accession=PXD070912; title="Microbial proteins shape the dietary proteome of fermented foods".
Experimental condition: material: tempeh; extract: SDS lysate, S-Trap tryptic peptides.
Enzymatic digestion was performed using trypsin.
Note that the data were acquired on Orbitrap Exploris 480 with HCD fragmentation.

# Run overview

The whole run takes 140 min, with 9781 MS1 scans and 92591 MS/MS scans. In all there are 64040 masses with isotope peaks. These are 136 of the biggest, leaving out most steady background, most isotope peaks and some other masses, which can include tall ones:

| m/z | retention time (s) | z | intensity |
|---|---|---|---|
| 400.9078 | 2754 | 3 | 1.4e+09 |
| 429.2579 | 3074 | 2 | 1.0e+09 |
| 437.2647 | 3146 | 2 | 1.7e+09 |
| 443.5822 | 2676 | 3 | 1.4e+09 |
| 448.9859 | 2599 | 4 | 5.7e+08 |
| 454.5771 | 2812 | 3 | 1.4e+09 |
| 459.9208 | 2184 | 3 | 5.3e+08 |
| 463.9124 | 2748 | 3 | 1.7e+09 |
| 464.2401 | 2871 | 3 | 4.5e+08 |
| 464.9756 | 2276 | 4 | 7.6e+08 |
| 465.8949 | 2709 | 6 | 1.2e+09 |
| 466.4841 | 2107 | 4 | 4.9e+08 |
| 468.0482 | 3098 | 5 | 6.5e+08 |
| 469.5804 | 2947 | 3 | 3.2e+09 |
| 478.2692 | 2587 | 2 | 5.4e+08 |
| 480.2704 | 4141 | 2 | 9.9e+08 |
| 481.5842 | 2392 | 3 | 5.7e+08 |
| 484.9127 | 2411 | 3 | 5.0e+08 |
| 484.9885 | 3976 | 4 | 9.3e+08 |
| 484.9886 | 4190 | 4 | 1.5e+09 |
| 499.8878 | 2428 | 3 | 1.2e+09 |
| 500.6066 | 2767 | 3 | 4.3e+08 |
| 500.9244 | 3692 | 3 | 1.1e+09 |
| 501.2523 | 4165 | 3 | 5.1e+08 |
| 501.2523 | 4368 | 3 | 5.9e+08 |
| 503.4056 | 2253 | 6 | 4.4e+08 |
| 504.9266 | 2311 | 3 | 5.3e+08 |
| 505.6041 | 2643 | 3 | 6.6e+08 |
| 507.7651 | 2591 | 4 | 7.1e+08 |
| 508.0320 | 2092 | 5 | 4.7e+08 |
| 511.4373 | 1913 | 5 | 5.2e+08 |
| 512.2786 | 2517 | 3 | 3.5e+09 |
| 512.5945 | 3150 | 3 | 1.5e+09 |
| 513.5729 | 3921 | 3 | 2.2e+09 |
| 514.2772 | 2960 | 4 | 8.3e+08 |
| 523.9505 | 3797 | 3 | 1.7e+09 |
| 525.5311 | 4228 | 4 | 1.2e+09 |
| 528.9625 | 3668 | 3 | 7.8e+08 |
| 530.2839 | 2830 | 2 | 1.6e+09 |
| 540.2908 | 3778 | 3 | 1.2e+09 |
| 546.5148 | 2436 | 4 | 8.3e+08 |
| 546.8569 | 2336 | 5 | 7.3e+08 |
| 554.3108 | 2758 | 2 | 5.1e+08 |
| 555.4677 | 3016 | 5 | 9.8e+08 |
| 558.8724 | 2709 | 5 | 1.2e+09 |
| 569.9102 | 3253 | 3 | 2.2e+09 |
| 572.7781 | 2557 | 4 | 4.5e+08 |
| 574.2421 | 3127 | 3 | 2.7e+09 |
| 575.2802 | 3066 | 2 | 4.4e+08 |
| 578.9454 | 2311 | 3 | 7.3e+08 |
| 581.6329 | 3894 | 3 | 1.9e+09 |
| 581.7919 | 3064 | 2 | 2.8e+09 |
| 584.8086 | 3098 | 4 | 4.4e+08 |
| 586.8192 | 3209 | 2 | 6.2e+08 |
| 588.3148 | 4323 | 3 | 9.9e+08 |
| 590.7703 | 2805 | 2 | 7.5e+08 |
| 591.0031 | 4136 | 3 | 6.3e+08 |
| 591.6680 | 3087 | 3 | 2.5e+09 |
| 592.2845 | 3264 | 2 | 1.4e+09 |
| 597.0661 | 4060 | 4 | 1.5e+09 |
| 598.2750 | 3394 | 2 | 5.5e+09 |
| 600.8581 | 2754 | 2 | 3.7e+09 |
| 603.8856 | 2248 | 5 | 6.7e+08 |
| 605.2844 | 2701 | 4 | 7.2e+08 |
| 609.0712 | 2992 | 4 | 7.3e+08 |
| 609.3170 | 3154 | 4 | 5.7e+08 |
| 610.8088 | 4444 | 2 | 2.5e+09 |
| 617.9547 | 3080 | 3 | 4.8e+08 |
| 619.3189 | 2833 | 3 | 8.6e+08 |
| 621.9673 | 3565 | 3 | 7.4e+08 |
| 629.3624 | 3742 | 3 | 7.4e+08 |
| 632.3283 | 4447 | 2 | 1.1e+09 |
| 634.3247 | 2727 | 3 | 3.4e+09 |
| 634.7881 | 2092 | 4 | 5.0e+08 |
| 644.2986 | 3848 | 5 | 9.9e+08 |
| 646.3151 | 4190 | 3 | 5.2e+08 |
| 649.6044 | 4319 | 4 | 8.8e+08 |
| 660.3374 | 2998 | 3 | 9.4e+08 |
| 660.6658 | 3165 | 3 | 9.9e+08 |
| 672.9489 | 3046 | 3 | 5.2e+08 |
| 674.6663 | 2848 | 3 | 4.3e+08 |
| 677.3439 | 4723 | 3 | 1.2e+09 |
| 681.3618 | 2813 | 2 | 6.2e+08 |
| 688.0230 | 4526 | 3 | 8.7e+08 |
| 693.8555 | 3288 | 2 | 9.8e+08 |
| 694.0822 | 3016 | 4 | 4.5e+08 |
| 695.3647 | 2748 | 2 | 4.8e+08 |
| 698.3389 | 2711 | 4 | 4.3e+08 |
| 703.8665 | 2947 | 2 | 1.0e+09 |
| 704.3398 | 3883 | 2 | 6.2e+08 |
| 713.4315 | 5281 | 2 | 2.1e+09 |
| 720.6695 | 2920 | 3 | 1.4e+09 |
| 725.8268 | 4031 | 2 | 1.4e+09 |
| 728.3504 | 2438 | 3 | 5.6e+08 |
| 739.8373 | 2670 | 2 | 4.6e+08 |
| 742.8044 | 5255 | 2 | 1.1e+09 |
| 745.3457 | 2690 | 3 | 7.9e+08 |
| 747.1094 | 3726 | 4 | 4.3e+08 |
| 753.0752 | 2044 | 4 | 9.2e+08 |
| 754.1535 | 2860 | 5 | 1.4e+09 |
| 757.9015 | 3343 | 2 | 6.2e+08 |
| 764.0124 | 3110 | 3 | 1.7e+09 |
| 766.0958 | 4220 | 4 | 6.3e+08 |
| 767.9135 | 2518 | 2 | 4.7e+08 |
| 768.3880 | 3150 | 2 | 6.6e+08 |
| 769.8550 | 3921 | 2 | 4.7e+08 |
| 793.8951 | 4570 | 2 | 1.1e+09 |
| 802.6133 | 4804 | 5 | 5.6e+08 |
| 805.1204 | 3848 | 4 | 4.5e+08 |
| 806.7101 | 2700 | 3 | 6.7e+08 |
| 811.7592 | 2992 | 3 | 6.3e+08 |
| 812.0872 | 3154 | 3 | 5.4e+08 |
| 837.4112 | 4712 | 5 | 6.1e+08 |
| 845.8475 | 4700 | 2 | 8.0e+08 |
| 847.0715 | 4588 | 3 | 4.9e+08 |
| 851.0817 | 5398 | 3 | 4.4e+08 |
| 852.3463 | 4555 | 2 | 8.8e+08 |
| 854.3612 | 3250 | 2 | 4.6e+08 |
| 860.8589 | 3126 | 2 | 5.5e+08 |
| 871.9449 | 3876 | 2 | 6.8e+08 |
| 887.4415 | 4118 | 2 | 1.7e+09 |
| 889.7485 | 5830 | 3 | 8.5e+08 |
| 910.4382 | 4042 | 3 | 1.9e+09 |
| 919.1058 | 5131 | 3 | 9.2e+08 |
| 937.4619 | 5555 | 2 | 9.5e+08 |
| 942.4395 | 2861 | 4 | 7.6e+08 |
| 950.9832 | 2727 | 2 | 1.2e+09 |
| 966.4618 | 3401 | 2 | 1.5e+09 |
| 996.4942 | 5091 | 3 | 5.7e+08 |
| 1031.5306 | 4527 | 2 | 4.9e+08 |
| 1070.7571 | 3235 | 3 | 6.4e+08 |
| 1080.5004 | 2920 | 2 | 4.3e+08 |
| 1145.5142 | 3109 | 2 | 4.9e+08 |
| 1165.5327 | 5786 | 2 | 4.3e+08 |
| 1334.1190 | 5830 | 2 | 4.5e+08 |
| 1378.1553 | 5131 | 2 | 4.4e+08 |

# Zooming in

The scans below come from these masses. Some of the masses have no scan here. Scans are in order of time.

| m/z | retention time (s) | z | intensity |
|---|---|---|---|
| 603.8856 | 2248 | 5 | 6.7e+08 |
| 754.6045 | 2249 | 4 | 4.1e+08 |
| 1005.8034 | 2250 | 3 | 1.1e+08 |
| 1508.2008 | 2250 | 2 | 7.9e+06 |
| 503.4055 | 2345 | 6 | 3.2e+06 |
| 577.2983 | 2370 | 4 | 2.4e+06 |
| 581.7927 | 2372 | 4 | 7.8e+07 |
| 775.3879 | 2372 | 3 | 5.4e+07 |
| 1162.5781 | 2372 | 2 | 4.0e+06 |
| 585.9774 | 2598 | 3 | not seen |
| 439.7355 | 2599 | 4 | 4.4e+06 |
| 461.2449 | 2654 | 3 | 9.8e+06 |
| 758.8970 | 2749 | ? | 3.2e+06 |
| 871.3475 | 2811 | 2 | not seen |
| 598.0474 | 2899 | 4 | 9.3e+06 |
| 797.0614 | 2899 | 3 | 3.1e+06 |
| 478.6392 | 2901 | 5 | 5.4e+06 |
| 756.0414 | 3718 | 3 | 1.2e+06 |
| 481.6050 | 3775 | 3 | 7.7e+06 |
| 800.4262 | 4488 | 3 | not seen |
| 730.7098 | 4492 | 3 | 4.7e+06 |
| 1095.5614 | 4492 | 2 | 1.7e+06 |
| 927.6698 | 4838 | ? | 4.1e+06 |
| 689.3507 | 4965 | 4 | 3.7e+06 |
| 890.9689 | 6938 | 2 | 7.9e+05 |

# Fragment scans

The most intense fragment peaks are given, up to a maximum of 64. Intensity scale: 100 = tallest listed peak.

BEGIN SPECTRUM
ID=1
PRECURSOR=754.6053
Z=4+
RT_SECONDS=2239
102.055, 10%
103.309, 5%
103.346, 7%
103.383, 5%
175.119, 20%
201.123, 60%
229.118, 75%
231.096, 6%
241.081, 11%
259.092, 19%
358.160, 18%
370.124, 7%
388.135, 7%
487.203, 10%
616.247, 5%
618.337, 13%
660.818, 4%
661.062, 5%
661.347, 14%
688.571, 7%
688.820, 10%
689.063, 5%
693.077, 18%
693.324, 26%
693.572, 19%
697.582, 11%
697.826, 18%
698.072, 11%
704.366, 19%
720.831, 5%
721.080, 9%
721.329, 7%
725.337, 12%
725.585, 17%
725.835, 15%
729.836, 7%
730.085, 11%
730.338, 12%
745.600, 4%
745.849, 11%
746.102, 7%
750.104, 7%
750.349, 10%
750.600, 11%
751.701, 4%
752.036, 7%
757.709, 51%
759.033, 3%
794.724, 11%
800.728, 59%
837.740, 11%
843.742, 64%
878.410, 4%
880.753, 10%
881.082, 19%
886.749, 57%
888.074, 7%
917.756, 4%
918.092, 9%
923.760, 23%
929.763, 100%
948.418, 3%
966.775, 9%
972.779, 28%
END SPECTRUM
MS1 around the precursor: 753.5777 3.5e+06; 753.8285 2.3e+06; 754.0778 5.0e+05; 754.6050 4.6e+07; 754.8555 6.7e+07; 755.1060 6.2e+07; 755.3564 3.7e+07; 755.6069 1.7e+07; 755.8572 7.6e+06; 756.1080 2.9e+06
Proposed sequence: VEEEEEC[Carbamidomethyl]EEGQIPRPRPQHPERER
Match probability: 0.90
Explained peaks: 929.763 y22^3; 229.118 b2; 843.742 y20^3; 201.123 a2; 800.728 y19^3; 886.749 y21^3; 757.709 y18^3; 972.779 y23^3; 175.119 y1; 259.092 internal EE; 704.366 y17^3; 358.160 b3; 661.347 y16^3; 618.337 y15^3; 730.338 y23^4+2i; 750.600 parent-NH3^4+i; 241.081 internal EE-H2O; 730.085 y23^4+i; 487.203 b4; 750.349 parent-NH3^4; 102.055 imm E; 729.836 y23^4; 750.104 parent-H2O^4; 388.135 internal EEE; 370.124 internal EEE-H2O; 231.096 internal EE-CO; 616.247 b5

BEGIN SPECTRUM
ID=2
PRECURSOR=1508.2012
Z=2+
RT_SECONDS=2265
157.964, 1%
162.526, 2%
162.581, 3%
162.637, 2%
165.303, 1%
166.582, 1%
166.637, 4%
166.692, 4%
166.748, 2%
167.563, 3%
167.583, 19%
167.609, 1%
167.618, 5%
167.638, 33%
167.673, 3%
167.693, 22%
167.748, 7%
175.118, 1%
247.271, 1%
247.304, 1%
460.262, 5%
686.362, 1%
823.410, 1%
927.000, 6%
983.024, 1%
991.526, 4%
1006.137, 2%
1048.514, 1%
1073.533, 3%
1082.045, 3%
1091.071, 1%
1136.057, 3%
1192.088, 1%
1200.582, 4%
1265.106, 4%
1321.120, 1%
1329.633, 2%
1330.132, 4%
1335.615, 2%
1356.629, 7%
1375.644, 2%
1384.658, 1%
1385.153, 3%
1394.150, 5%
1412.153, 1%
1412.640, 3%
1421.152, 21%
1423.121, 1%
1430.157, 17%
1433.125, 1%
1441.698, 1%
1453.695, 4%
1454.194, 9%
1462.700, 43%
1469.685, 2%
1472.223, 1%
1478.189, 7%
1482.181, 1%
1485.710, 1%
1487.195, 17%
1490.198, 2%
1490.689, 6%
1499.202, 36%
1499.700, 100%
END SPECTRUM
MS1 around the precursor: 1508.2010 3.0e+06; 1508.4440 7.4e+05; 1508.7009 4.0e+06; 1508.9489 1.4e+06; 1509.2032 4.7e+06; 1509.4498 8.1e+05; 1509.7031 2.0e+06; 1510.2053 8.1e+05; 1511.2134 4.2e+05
Proposed sequence: VEEEEEC[Carbamidomethyl]EEGQIPRPRPQHPERER
Match probability: 0.99
Explained peaks: 1499.700 parent-NH3^2; 1499.202 parent-H2O^2; 1421.152 b23^2; 1356.629 b22^2; 927.000 y15^2; 460.262 y3; 1394.150 y22^2; 1200.582 y19^2; 1330.132 y21^2+i; 991.526 y16^2; 1265.106 y20^2; 1385.153 y22-H2O^2; 1412.640 b23-NH3^2; 1136.057 y18^2; 1329.633 y21^2; 1048.514 y8; 175.118 y1; 1412.153 b23-H2O^2; 983.024 y16-NH3^2; 1192.088 y19-NH3^2; 686.362 y5; 1321.120 y21-NH3^2; 823.410 y6

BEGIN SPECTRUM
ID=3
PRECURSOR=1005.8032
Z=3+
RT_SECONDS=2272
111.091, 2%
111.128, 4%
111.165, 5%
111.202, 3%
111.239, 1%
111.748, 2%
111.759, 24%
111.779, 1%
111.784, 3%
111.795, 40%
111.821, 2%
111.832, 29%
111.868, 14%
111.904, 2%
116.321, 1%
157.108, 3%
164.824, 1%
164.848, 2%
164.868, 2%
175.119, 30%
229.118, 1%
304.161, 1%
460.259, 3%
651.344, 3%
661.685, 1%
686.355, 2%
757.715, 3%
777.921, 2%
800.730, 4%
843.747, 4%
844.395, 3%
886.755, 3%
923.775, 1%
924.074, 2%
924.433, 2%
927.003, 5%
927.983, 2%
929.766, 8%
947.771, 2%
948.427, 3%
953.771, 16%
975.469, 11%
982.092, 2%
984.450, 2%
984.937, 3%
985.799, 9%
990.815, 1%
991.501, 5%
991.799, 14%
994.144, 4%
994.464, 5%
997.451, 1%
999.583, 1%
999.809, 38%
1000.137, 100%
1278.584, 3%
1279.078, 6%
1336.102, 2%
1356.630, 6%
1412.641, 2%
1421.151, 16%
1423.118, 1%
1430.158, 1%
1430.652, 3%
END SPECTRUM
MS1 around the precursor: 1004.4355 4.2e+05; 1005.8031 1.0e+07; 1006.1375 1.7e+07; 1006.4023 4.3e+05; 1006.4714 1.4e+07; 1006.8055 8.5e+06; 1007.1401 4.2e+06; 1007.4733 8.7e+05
Same neutral mass as scan 2, in a different charge state and at about the same time. The peaks in common include that scan's b22^2, b23^2, y1, y3, y5 and y15^2.
Proposed sequence: VEEEEEC[Carbamidomethyl]EEGQIPRPRPQHPERER
Match probability: 0.90
Explained peaks: 1000.137 parent-NH3^3; 999.809 parent-H2O^3; 175.119 y1; 1421.151 b23^2; 929.766 y22^3; 1279.078 b21^2+i; 1356.630 b22^2; 927.003 y15^2; 1278.584 b21^2; 651.344 y10^2; 157.108 y1-H2O; 886.755 y21^3; 460.259 y3; 777.921 y12^2; 984.450 b16^2; 1412.641 b23-NH3^2; 686.355 y5; 304.161 y2; 229.118 b2

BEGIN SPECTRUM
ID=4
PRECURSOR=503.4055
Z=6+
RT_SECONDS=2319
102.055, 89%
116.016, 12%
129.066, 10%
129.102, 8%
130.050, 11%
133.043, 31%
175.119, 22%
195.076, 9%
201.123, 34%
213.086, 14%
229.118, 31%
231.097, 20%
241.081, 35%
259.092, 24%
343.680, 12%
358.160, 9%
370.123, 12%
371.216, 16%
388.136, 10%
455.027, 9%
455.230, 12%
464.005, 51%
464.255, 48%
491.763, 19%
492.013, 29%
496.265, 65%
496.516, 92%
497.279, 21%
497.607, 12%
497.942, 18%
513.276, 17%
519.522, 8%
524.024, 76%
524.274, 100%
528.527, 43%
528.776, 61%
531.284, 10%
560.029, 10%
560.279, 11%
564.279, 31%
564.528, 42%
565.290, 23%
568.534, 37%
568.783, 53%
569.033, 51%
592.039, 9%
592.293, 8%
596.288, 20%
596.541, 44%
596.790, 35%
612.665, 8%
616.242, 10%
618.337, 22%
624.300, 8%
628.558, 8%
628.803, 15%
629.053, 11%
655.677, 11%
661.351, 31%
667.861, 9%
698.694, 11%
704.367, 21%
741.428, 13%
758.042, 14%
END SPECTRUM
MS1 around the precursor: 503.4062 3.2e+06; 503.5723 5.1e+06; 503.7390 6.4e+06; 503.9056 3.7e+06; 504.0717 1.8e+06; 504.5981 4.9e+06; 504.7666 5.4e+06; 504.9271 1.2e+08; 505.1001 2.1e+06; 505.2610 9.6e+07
The same neutral mass as scan 1, at another charge. The peaks in common include that scan's b2, b3, b5, y1, y15^3, y16^3 and y17^3.
Proposed sequence: VEEEEEC[Carbamidomethyl]EEGQIPRPRPQHPERER
Match probability: 0.90
Explained peaks: 102.055 imm E; 201.123 a2; 133.043 imm C(cam); 229.118 b2; 661.351 y16^3; 175.119 y1; 618.337 y15^3; 704.367 y17^3; 343.680 y5^2; 616.242 b5; 358.160 b3

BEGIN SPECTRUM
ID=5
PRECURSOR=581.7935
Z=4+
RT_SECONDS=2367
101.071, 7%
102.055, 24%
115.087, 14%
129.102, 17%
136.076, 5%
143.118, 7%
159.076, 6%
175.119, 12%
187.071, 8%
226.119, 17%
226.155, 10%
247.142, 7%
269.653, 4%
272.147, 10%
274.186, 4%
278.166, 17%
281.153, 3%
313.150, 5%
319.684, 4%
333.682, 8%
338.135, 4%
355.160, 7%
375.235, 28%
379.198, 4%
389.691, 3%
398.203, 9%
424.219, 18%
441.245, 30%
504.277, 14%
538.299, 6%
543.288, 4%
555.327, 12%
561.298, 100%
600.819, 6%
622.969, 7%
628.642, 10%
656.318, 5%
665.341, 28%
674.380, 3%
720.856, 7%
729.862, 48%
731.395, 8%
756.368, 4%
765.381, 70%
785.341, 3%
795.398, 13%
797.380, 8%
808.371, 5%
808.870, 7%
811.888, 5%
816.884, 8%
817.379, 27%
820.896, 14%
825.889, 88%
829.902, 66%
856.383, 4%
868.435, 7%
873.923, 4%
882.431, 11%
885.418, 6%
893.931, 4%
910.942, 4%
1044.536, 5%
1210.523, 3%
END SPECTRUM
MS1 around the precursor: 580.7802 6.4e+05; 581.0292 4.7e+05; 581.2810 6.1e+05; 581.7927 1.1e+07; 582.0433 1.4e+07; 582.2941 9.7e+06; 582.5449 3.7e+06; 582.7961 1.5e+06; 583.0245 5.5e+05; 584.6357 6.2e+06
Proposed sequence: KPSQPQEAEERPSEGIGETVR
Match probability: 0.99
Explained peaks: 561.298 y5; 825.889 b15^2; 765.381 y14^2; 829.902 y15^2; 729.862 y13^2; 441.245 b4; 665.341 y12^2; 375.235 y3; 817.379 b15-NH3^2; 102.055 imm E; 424.219 b4-NH3; 226.119 internal QP; 504.277 y4; 820.896 y15-H2O^2; 795.398 b7; 175.119 y1; 882.431 b16^2; 226.155 b2; 628.642 y17^3; 272.147 y5-H2O^2; 398.203 b7^2; 797.380 b14^2; 187.071 internal EG; 816.884 b15-H2O^2; 333.682 b6^2; 101.071 imm Q; 720.856 y13-H2O^2; 355.160 internal PQE; 538.299 b5; 159.076 internal EG-CO; 600.819 y11^2; 885.418 y16-NH3^2; 1044.536 y10; 313.150 internal PSQ; 269.653 b5^2; 543.288 y5-H2O; 910.942 b17^2; 756.368 y14-H2O^2; 893.931 y16^2; 873.923 b16-NH3^2; 274.186 y2; 281.153 y5^2; 389.691 b7-NH3^2; 674.380 y6

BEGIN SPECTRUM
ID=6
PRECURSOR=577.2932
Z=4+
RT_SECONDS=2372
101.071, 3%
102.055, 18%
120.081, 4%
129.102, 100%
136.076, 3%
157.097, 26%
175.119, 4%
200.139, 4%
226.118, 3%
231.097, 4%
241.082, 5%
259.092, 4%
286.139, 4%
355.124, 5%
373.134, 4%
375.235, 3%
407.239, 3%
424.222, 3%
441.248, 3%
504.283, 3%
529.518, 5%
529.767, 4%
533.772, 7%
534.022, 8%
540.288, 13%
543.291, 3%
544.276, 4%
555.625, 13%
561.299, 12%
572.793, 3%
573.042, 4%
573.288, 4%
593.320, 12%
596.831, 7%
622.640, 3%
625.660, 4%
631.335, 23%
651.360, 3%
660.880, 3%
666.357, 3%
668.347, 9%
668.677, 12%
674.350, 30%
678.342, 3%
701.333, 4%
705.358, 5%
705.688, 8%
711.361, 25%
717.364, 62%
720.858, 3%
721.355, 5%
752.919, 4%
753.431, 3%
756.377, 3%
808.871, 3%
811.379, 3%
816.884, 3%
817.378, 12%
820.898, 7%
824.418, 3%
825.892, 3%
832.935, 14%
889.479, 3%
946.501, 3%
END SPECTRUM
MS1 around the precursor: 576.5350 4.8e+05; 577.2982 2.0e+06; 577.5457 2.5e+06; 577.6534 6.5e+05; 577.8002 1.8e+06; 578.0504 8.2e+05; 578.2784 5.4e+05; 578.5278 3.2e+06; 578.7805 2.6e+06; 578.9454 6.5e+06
Proposed sequence: KPSQPQEAEERPSE[Dehydrated]GIGETVR
Match probability: 0.30
Next best: KPSQPQEAEERPS[Dehydrated]EGIGETVR (confidence 0.25); KPSQPQEAE[Dehydrated]ERPSEGIGETVR (confidence 0.15); KPSQPQEAEE[Dehydrated]RPSEGIGETVR (confidence 0.15)
Explained peaks, taking the likeliest candidate: 157.097 b3^2; 102.055 imm E; 561.299 y5; 820.898 y15^2; 721.355 y13^2+i; 175.119 y1; 544.276 y5-NH3; 573.288 parent-H2O^4+2i; 573.042 parent-H2O^4+i; 756.377 y14^2; 375.235 y3; 441.248 b4; 543.291 y5-H2O; 101.071 imm Q; 720.858 y13^2; 572.793 parent-H2O^4; 424.222 b4-NH3; 666.357 b6; 816.884 b15^2; 622.640 y17^3; 504.283 y4

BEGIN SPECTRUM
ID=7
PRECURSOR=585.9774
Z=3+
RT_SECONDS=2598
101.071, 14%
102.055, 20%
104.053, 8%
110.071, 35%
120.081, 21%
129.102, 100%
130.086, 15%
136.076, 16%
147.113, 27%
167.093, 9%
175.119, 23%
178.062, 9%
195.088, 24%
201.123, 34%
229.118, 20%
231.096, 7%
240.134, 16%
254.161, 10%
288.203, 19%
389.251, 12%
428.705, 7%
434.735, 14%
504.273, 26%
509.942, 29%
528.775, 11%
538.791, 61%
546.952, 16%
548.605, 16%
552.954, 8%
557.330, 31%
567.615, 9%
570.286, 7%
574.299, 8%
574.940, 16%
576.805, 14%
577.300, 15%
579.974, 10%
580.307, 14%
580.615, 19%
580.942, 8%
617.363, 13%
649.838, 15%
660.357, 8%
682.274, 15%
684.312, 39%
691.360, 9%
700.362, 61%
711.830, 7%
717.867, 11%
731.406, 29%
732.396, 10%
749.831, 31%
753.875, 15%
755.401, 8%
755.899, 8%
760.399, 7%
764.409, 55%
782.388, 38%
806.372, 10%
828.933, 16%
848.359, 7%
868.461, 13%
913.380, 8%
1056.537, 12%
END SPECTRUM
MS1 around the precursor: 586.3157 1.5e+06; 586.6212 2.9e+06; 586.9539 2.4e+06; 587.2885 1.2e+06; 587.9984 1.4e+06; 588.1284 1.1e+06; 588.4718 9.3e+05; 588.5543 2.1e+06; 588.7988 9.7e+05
Proposed sequence: VEKTELSTHNIDTIR
Match probability: 0.99
Explained peaks: 700.362 y12^2; 764.409 y13^2; 110.071 imm H; 201.123 a2; 509.942 y13^3; 731.406 y6; 504.273 y4; 175.119 y1; 229.118 b2; 102.055 imm E; 288.203 y2; 828.933 y14^2; 649.838 y11^2; 580.307 parent-NH3^3; 434.735 y7^2; 576.805 y10-NH3^2; 617.363 y5; 868.461 y7; 1056.537 y9; 389.251 y3; 528.775 y9^2; 579.974 parent-H2O^3; 691.360 y12-H2O^2; 755.899 y13-NH3^2; 755.401 y13-H2O^2; 552.954 y14^3; 570.286 b10^2

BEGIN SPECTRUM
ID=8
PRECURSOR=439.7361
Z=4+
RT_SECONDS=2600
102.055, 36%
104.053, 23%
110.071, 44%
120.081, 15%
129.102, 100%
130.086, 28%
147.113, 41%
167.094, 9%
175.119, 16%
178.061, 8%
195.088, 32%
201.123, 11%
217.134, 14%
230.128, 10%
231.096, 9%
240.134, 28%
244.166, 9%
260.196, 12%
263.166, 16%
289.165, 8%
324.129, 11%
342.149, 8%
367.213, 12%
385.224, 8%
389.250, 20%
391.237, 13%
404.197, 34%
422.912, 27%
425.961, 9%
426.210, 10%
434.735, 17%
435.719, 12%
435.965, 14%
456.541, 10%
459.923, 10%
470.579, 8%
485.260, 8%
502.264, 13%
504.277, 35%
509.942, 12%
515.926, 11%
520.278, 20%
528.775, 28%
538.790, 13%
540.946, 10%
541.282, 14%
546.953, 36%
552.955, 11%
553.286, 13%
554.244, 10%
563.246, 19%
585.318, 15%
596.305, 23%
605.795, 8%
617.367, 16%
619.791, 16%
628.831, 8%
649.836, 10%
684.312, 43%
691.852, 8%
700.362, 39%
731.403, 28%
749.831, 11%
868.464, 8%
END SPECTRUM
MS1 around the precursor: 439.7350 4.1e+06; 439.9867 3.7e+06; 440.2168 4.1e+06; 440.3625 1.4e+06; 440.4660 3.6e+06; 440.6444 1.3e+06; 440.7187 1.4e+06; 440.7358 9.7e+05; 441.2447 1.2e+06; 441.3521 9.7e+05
The same neutral mass as scan 7, in a different charge state and at about the same time. Recurring here: scan 7's y6, y7, y7^2, y9^2, y11^2, y12^2, y13^3 and y14^3.
Proposed sequence: VEKTELSTHNIDTIR
Match probability: 0.99
Explained peaks: 110.071 imm H; 700.362 y12^2; 102.055 imm E; 504.277 y4; 731.403 y6; 528.775 y9^2; 389.250 y3; 434.735 y7^2; 175.119 y1; 617.367 y5; 585.318 y10^2; 553.286 y14^3+i; 509.942 y13^3; 552.955 y14^3; 201.123 a2; 649.836 y11^2; 868.464 y7; 691.852 y12-NH3^2; 485.260 y8^2

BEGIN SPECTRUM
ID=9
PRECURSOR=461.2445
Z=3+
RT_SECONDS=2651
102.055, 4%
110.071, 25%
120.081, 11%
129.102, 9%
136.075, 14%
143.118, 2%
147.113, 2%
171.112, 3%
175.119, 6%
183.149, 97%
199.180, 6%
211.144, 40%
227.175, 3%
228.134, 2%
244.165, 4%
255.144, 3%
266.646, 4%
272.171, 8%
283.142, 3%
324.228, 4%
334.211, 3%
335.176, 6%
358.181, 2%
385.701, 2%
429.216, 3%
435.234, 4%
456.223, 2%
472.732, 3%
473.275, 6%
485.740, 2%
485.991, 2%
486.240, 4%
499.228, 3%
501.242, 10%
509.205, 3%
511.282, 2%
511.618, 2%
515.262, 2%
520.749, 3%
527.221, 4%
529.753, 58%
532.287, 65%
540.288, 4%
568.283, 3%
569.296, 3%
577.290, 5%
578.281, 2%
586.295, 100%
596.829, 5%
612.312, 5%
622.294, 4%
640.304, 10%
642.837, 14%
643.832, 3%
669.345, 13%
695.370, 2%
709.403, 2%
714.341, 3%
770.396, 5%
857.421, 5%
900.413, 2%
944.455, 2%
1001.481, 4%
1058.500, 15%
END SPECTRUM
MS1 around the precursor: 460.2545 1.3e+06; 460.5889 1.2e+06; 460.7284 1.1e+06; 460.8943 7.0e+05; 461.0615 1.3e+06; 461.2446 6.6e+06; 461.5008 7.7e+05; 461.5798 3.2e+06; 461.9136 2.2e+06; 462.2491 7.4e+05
Proposed sequence: PILGGSSTHPYPR
Match probability: 0.99
Explained peaks: 586.295 y11^2; 183.149 a2; 532.287 y4; 529.753 y10^2; 211.144 b2; 110.071 imm H; 1058.500 y10; 642.837 y12^2; 136.075 imm Y; 669.345 y5; 501.242 y9^2; 272.171 y2; 199.180 internal IL-CO; 335.176 y5^2; 175.119 y1; 577.290 y11-H2O^2; 770.396 y6; 857.421 y7; 266.646 y4^2; 435.234 y3; 324.228 b3; 1001.481 y9; 499.228 internal THPY; 472.732 y8^2; 429.216 y7^2; 171.112 internal LG; 520.749 y10-H2O^2; 255.144 y2-NH3; 227.175 internal IL; 143.118 internal LG-CO; 944.455 y8; 385.701 y6^2; 695.370 b8-H2O; 228.134 internal LGG; 515.262 y4-NH3

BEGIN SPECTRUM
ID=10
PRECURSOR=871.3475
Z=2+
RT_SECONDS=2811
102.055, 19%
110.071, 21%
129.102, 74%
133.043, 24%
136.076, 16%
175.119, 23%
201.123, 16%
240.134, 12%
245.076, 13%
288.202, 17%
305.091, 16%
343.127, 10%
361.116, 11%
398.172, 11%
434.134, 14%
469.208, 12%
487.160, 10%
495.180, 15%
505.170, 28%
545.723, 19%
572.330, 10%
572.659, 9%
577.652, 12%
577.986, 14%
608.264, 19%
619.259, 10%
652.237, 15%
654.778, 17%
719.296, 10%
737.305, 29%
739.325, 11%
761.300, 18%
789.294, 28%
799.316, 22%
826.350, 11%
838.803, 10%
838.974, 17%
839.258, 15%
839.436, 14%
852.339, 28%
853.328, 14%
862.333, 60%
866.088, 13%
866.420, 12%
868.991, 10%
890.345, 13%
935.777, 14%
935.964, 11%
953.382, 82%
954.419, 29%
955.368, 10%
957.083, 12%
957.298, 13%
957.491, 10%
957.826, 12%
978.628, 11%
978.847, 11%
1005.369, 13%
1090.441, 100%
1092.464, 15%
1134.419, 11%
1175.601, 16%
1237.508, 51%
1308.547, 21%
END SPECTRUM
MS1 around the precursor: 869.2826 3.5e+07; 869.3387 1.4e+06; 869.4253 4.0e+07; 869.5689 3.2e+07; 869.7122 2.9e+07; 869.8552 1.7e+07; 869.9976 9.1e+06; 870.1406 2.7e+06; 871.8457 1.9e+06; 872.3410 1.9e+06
Proposed sequence: SGC[Carbamidomethyl]EAFHTDELC[Carbamidomethyl]C[Carbamidomethyl]R
Match probability: 0.90
Explained peaks: 1090.441 y8; 953.382 y7; 862.333 parent-H2O^2; 1237.508 y9; 737.305 y5; 789.294 b7; 852.339 y6; 505.170 b5; 133.043 imm C(cam); 175.119 y1; 799.316 y12^2; 110.071 imm H; 1308.547 y10; 608.264 y4; 545.723 y8^2; 102.055 imm E; 761.300 a7; 654.778 y10^2; 305.091 b3; 495.180 y3; 652.237 b6; 434.134 b4; 890.345 b8; 1005.369 b9; 245.076 internal DE; 361.116 internal C[Carbamidomethyl]EA; 1134.419 b10; 619.259 y9^2; 719.296 y11^2; 487.160 b5-H2O

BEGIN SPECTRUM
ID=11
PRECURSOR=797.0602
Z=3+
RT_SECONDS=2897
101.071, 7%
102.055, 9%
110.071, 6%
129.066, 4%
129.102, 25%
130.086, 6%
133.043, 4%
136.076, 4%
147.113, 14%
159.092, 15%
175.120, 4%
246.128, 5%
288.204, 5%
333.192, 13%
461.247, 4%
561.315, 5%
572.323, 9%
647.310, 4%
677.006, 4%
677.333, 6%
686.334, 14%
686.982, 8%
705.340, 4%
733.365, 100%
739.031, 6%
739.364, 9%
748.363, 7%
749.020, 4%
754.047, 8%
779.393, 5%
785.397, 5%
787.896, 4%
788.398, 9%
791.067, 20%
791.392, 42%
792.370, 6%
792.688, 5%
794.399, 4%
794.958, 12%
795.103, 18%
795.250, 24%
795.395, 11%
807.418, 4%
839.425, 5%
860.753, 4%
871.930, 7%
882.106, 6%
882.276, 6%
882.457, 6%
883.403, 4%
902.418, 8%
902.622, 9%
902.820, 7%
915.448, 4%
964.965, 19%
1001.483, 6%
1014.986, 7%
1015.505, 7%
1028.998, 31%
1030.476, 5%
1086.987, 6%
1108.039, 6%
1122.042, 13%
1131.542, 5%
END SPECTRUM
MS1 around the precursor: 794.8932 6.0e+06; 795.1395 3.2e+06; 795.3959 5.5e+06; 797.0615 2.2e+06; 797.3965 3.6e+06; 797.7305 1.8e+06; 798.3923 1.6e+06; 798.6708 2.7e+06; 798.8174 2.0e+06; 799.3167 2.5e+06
Proposed sequence: ELQPRPFPRPEEHEGEQWK
Match probability: 0.90
Explained peaks: 791.392 parent-NH3^3; 1028.998 b17^2; 129.102 y1-H2O; 791.067 parent-H2O^3; 964.965 b16^2; 159.092 imm W; 147.113 y1; 333.192 y2; 1122.042 b18^2; 102.055 a1; 754.047 y18^3; 101.071 imm Q; 871.930 b14^2; 130.086 y1-NH3; 110.071 imm H; 1001.483 y16-NH3^2; 561.315 b9^2; 647.310 y5; 883.403 y14^2; 807.418 b13^2; 461.247 y3

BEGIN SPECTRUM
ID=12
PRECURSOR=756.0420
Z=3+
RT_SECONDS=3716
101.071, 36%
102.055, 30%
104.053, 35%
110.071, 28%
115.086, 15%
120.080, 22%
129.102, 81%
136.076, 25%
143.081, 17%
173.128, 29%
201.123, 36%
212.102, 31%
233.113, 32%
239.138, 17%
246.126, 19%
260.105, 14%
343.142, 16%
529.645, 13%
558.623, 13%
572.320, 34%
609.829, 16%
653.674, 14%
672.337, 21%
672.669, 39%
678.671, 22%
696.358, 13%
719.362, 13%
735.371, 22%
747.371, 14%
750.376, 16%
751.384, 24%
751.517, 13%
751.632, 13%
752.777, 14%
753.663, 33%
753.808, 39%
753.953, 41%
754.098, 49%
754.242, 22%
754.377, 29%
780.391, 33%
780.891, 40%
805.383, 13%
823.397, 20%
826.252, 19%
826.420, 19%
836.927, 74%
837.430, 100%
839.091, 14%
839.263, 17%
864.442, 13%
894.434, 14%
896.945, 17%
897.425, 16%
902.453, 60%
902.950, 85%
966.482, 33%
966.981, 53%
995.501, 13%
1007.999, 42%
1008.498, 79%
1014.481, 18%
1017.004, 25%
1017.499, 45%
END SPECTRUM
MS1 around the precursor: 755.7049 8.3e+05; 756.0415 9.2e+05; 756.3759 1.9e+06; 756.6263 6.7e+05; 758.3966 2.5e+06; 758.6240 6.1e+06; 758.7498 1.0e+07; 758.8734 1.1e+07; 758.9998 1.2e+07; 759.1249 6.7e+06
Proposed sequence: unassigned

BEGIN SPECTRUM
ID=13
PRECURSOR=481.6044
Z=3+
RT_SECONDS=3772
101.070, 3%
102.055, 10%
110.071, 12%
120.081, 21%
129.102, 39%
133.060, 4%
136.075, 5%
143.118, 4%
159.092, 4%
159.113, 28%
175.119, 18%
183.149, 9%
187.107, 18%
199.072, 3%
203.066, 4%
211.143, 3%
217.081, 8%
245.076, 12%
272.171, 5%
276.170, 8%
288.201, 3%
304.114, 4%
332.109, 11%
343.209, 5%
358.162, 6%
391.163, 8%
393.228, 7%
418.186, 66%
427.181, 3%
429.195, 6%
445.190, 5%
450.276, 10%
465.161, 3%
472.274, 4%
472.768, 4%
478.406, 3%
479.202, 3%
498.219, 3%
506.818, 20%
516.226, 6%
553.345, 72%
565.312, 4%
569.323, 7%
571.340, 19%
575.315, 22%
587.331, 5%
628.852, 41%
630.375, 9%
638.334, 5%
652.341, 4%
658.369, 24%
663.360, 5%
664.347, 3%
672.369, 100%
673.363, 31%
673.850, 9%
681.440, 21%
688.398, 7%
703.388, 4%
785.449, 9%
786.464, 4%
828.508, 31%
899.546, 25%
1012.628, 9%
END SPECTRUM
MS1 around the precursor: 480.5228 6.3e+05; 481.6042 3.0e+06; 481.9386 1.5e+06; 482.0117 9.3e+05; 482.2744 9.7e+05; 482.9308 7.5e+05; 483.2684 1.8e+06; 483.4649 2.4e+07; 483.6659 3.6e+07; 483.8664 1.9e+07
Proposed sequence: VSDELAFKPIAPR
Match probability: 0.99
Explained peaks: 672.369 y12^2; 553.345 y5; 628.852 y11^2; 828.508 y7; 159.113 a2; 899.546 y8; 681.440 y6; 120.081 imm F; 506.818 y9^2; 571.340 y10^2; 175.119 y1; 187.107 b2; 245.076 internal DE; 332.109 internal SDE; 102.055 imm E; 450.276 y8^2; 183.149 internal PI-CO; 1012.628 y9; 276.170 internal FK; 217.081 internal DE-CO; 358.162 internal DEL; 429.195 internal DELA; 343.209 y3; 663.360 y12-H2O^2; 272.171 y2; 445.190 internal SDEL; 203.066 internal SD; 211.143 internal PI

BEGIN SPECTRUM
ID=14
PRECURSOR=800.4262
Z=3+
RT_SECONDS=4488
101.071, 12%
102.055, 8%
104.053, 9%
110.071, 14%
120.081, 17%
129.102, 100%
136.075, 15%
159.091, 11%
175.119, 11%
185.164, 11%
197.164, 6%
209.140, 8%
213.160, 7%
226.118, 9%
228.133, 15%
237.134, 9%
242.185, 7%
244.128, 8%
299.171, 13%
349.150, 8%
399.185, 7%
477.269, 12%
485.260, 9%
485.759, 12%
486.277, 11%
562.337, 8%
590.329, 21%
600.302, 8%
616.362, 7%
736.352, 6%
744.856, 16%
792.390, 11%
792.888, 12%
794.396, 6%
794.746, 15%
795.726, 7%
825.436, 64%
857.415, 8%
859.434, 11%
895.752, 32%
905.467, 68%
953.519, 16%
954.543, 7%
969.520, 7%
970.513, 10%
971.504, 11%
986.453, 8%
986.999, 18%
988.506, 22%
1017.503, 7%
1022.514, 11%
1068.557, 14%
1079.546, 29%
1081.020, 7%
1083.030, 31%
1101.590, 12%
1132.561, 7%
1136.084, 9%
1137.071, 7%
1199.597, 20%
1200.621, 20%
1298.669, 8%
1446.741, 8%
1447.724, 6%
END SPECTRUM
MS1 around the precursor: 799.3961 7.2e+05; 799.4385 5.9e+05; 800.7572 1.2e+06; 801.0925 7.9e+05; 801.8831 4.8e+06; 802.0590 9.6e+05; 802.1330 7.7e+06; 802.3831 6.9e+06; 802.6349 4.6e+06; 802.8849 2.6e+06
Proposed sequence: KINAYPSVDLVMDKPNGPVWR
Match probability: 0.99
Explained peaks: 905.467 y16^2; 825.436 y7; 1079.546 y19^2; 988.506 b9; 590.329 b5; 1199.597 y10; 986.999 y17^2; 136.075 imm Y; 228.133 internal IN; 794.746 parent-NH3^3; 1068.557 y9; 299.171 internal INA; 477.269 y8^2; 1101.590 b10; 1022.514 y18^2; 159.091 imm W; 185.164 internal LV-CO; 175.119 y1; 1136.084 y20^2; 104.053 imm M; 1298.669 y11; 1446.741 b13; 349.150 internal NAY; 562.337 a5; 600.302 y10^2; 244.128 internal DK; 242.185 b2; 399.185 internal PSVD; 213.160 internal LV

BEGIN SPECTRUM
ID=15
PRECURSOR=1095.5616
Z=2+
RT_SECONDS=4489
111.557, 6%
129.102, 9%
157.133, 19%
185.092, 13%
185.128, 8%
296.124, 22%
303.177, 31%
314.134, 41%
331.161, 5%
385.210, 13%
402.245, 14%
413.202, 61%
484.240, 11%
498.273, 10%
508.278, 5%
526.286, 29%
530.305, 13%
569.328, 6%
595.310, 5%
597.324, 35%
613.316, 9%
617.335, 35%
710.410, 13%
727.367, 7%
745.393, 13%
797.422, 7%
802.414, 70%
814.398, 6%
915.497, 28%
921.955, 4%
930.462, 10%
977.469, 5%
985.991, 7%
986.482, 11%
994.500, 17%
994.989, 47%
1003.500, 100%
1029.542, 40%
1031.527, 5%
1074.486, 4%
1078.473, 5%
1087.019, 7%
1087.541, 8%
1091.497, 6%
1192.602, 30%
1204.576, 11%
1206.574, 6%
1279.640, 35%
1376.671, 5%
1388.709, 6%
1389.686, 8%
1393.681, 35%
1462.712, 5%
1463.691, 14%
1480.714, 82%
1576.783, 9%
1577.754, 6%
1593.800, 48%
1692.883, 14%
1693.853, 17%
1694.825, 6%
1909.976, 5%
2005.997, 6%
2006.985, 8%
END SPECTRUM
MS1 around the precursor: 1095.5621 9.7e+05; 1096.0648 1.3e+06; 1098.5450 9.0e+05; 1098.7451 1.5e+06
Proposed sequence: AIPSEVLSNSYNLGQSQVRQ
Match probability: 0.99
Explained peaks: 1003.500 y18^2; 1480.714 y13; 802.414 y7; 413.202 internal PSEV; 1593.800 y14; 994.989 y18-NH3^2; 314.134 internal PSE; 1029.542 y9; 1279.640 y11; 597.324 b6; 1393.681 y12; 617.335 y5; 303.177 y2; 1192.602 y10; 526.286 internal PSEVL; 915.497 y8; 296.124 internal PSE-H2O; 157.133 a2; 994.500 y18-H2O^2; 1692.883 y15; 402.245 y3; 1463.691 y13-NH3; 745.393 y6; 530.305 y4; 710.410 b7; 185.092 internal PS; 613.316 internal PSEVLS; 1576.783 y14-NH3; 185.128 b2; 2006.985 y18+i; 569.328 a6; 1388.709 b13; 2005.997 y18; 1462.712 y13-H2O; 1376.671 y12-NH3

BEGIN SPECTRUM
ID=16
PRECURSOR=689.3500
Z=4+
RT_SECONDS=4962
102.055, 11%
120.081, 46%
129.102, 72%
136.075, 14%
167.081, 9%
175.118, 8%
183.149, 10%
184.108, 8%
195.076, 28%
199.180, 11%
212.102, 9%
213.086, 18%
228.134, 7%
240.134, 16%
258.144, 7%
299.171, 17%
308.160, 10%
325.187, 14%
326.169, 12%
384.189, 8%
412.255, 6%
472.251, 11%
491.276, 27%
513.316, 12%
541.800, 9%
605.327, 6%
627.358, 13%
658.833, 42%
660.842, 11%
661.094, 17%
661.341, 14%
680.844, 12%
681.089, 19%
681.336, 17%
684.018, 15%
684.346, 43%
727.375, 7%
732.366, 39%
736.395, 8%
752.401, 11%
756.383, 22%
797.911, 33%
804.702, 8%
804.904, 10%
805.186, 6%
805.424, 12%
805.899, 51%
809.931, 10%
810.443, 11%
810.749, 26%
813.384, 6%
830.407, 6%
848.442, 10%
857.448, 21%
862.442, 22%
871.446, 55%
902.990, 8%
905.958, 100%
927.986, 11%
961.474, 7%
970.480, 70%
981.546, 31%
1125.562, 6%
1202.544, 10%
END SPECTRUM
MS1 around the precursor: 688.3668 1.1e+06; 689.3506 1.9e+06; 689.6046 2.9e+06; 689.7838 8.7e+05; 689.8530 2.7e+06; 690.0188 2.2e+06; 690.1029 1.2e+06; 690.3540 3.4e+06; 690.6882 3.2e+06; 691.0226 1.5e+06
Proposed sequence: GSQISSNNFGKFYEITPEKNPQLR
Match probability: 0.80
Next best: GSIQSSNNFGKFYEITPEKNPQLR (confidence 0.05)
Explained peaks, taking the likeliest candidate: 120.081 imm F; 981.546 y8; 491.276 y8^2; 136.075 imm Y; 627.358 y5; 513.316 y4; 102.055 imm E; 541.800 y9^2; 175.118 y1
Another precursor seems to contribute: KESLFFPFELPSEERGR, charge 3, m/z 690.02; its peaks: 258.144 b2; 605.327 b5; 752.401 b6; 830.407 y7; 1125.562 b9

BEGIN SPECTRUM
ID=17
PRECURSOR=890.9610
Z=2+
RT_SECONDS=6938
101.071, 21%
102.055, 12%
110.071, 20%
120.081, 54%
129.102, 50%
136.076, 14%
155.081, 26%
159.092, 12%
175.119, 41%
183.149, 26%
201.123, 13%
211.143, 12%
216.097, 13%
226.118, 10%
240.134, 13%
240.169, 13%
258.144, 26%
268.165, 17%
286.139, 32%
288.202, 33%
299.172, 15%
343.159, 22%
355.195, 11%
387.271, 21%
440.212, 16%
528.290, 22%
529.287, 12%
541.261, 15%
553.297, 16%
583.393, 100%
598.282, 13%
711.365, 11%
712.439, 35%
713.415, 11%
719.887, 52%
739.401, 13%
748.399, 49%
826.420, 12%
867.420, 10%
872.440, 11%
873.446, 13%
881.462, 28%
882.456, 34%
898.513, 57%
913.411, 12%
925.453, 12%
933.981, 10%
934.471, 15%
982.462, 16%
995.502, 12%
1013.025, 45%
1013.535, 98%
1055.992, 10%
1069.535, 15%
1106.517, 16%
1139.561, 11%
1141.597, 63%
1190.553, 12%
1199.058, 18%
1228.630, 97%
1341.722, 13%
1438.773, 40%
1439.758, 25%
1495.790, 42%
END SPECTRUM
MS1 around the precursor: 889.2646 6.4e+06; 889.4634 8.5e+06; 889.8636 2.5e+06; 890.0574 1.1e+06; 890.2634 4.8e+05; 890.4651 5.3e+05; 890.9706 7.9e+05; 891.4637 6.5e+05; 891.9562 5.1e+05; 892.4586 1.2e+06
Proposed sequence: [Acetyl]-SGVGPLSQDWEPVVLR
Match probability: 0.99
Explained peaks: 583.393 y5; 1013.535 y8; 1228.630 y10; 1141.597 y9; 898.513 y7; 719.887 y12^2; 748.399 y13^2; 1495.790 y13; 175.119 y1; 1438.773 y12; 712.439 y6; 882.456 parent-NH3^2; 288.202 y2; 286.139 b3; 183.149 internal PL-CO; 258.144 a3; 155.081 internal GP; 343.159 b4; 387.271 y3; 101.071 imm Q; 268.165 internal GPL; 553.297 b6; 440.212 b5; 541.261 internal PLSQD; 1341.722 y11; 739.401 y13-H2O^2; 201.123 internal LS; 216.097 internal SQ; 102.055 a1; 211.143 internal PL; 159.092 imm W; 711.365 y12-NH3^2; 355.195 internal GPLS

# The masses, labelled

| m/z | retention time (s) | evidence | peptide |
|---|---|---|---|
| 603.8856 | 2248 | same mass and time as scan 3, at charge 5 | VEEEEEC[Carbamidomethyl]EEGQIPRPRPQHPERER |
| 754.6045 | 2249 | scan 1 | VEEEEEC[Carbamidomethyl]EEGQIPRPRPQHPERER |
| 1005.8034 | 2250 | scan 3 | VEEEEEC[Carbamidomethyl]EEGQIPRPRPQHPERER |
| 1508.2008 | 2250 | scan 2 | VEEEEEC[Carbamidomethyl]EEGQIPRPRPQHPERER |
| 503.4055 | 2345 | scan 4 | VEEEEEC[Carbamidomethyl]EEGQIPRPRPQHPERER |
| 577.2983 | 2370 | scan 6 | KPSQPQEAEERPSE[Dehydrated]GIGETVR (site uncertain) |
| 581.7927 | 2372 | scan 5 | KPSQPQEAEERPSEGIGETVR |
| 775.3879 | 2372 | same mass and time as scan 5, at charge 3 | KPSQPQEAEERPSEGIGETVR |
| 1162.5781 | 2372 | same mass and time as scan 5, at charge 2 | KPSQPQEAEERPSEGIGETVR |
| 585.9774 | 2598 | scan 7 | VEKTELSTHNIDTIR |
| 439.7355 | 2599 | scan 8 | VEKTELSTHNIDTIR |
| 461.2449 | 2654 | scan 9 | PILGGSSTHPYPR |
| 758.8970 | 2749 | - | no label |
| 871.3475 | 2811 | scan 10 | SGC[Carbamidomethyl]EAFHTDELC[Carbamidomethyl]C[Carbamidomethyl]R |
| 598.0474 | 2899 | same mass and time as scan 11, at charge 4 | ELQPRPFPRPEEHEGEQWK |
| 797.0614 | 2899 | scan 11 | ELQPRPFPRPEEHEGEQWK |
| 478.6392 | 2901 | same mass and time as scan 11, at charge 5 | ELQPRPFPRPEEHEGEQWK |
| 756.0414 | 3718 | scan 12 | no label |
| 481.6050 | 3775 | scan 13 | VSDELAFKPIAPR |
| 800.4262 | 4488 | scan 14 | KINAYPSVDLVMDKPNGPVWR |
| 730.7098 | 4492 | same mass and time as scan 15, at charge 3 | AIPSEVLSNSYNLGQSQVRQ |
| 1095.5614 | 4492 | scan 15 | AIPSEVLSNSYNLGQSQVRQ |
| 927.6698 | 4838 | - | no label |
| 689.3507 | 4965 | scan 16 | GSQISSNNFGKFYEITPEKNPQLR (uncertain) |
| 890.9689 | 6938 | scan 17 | [Acetyl]-SGVGPLSQDWEPVVLR |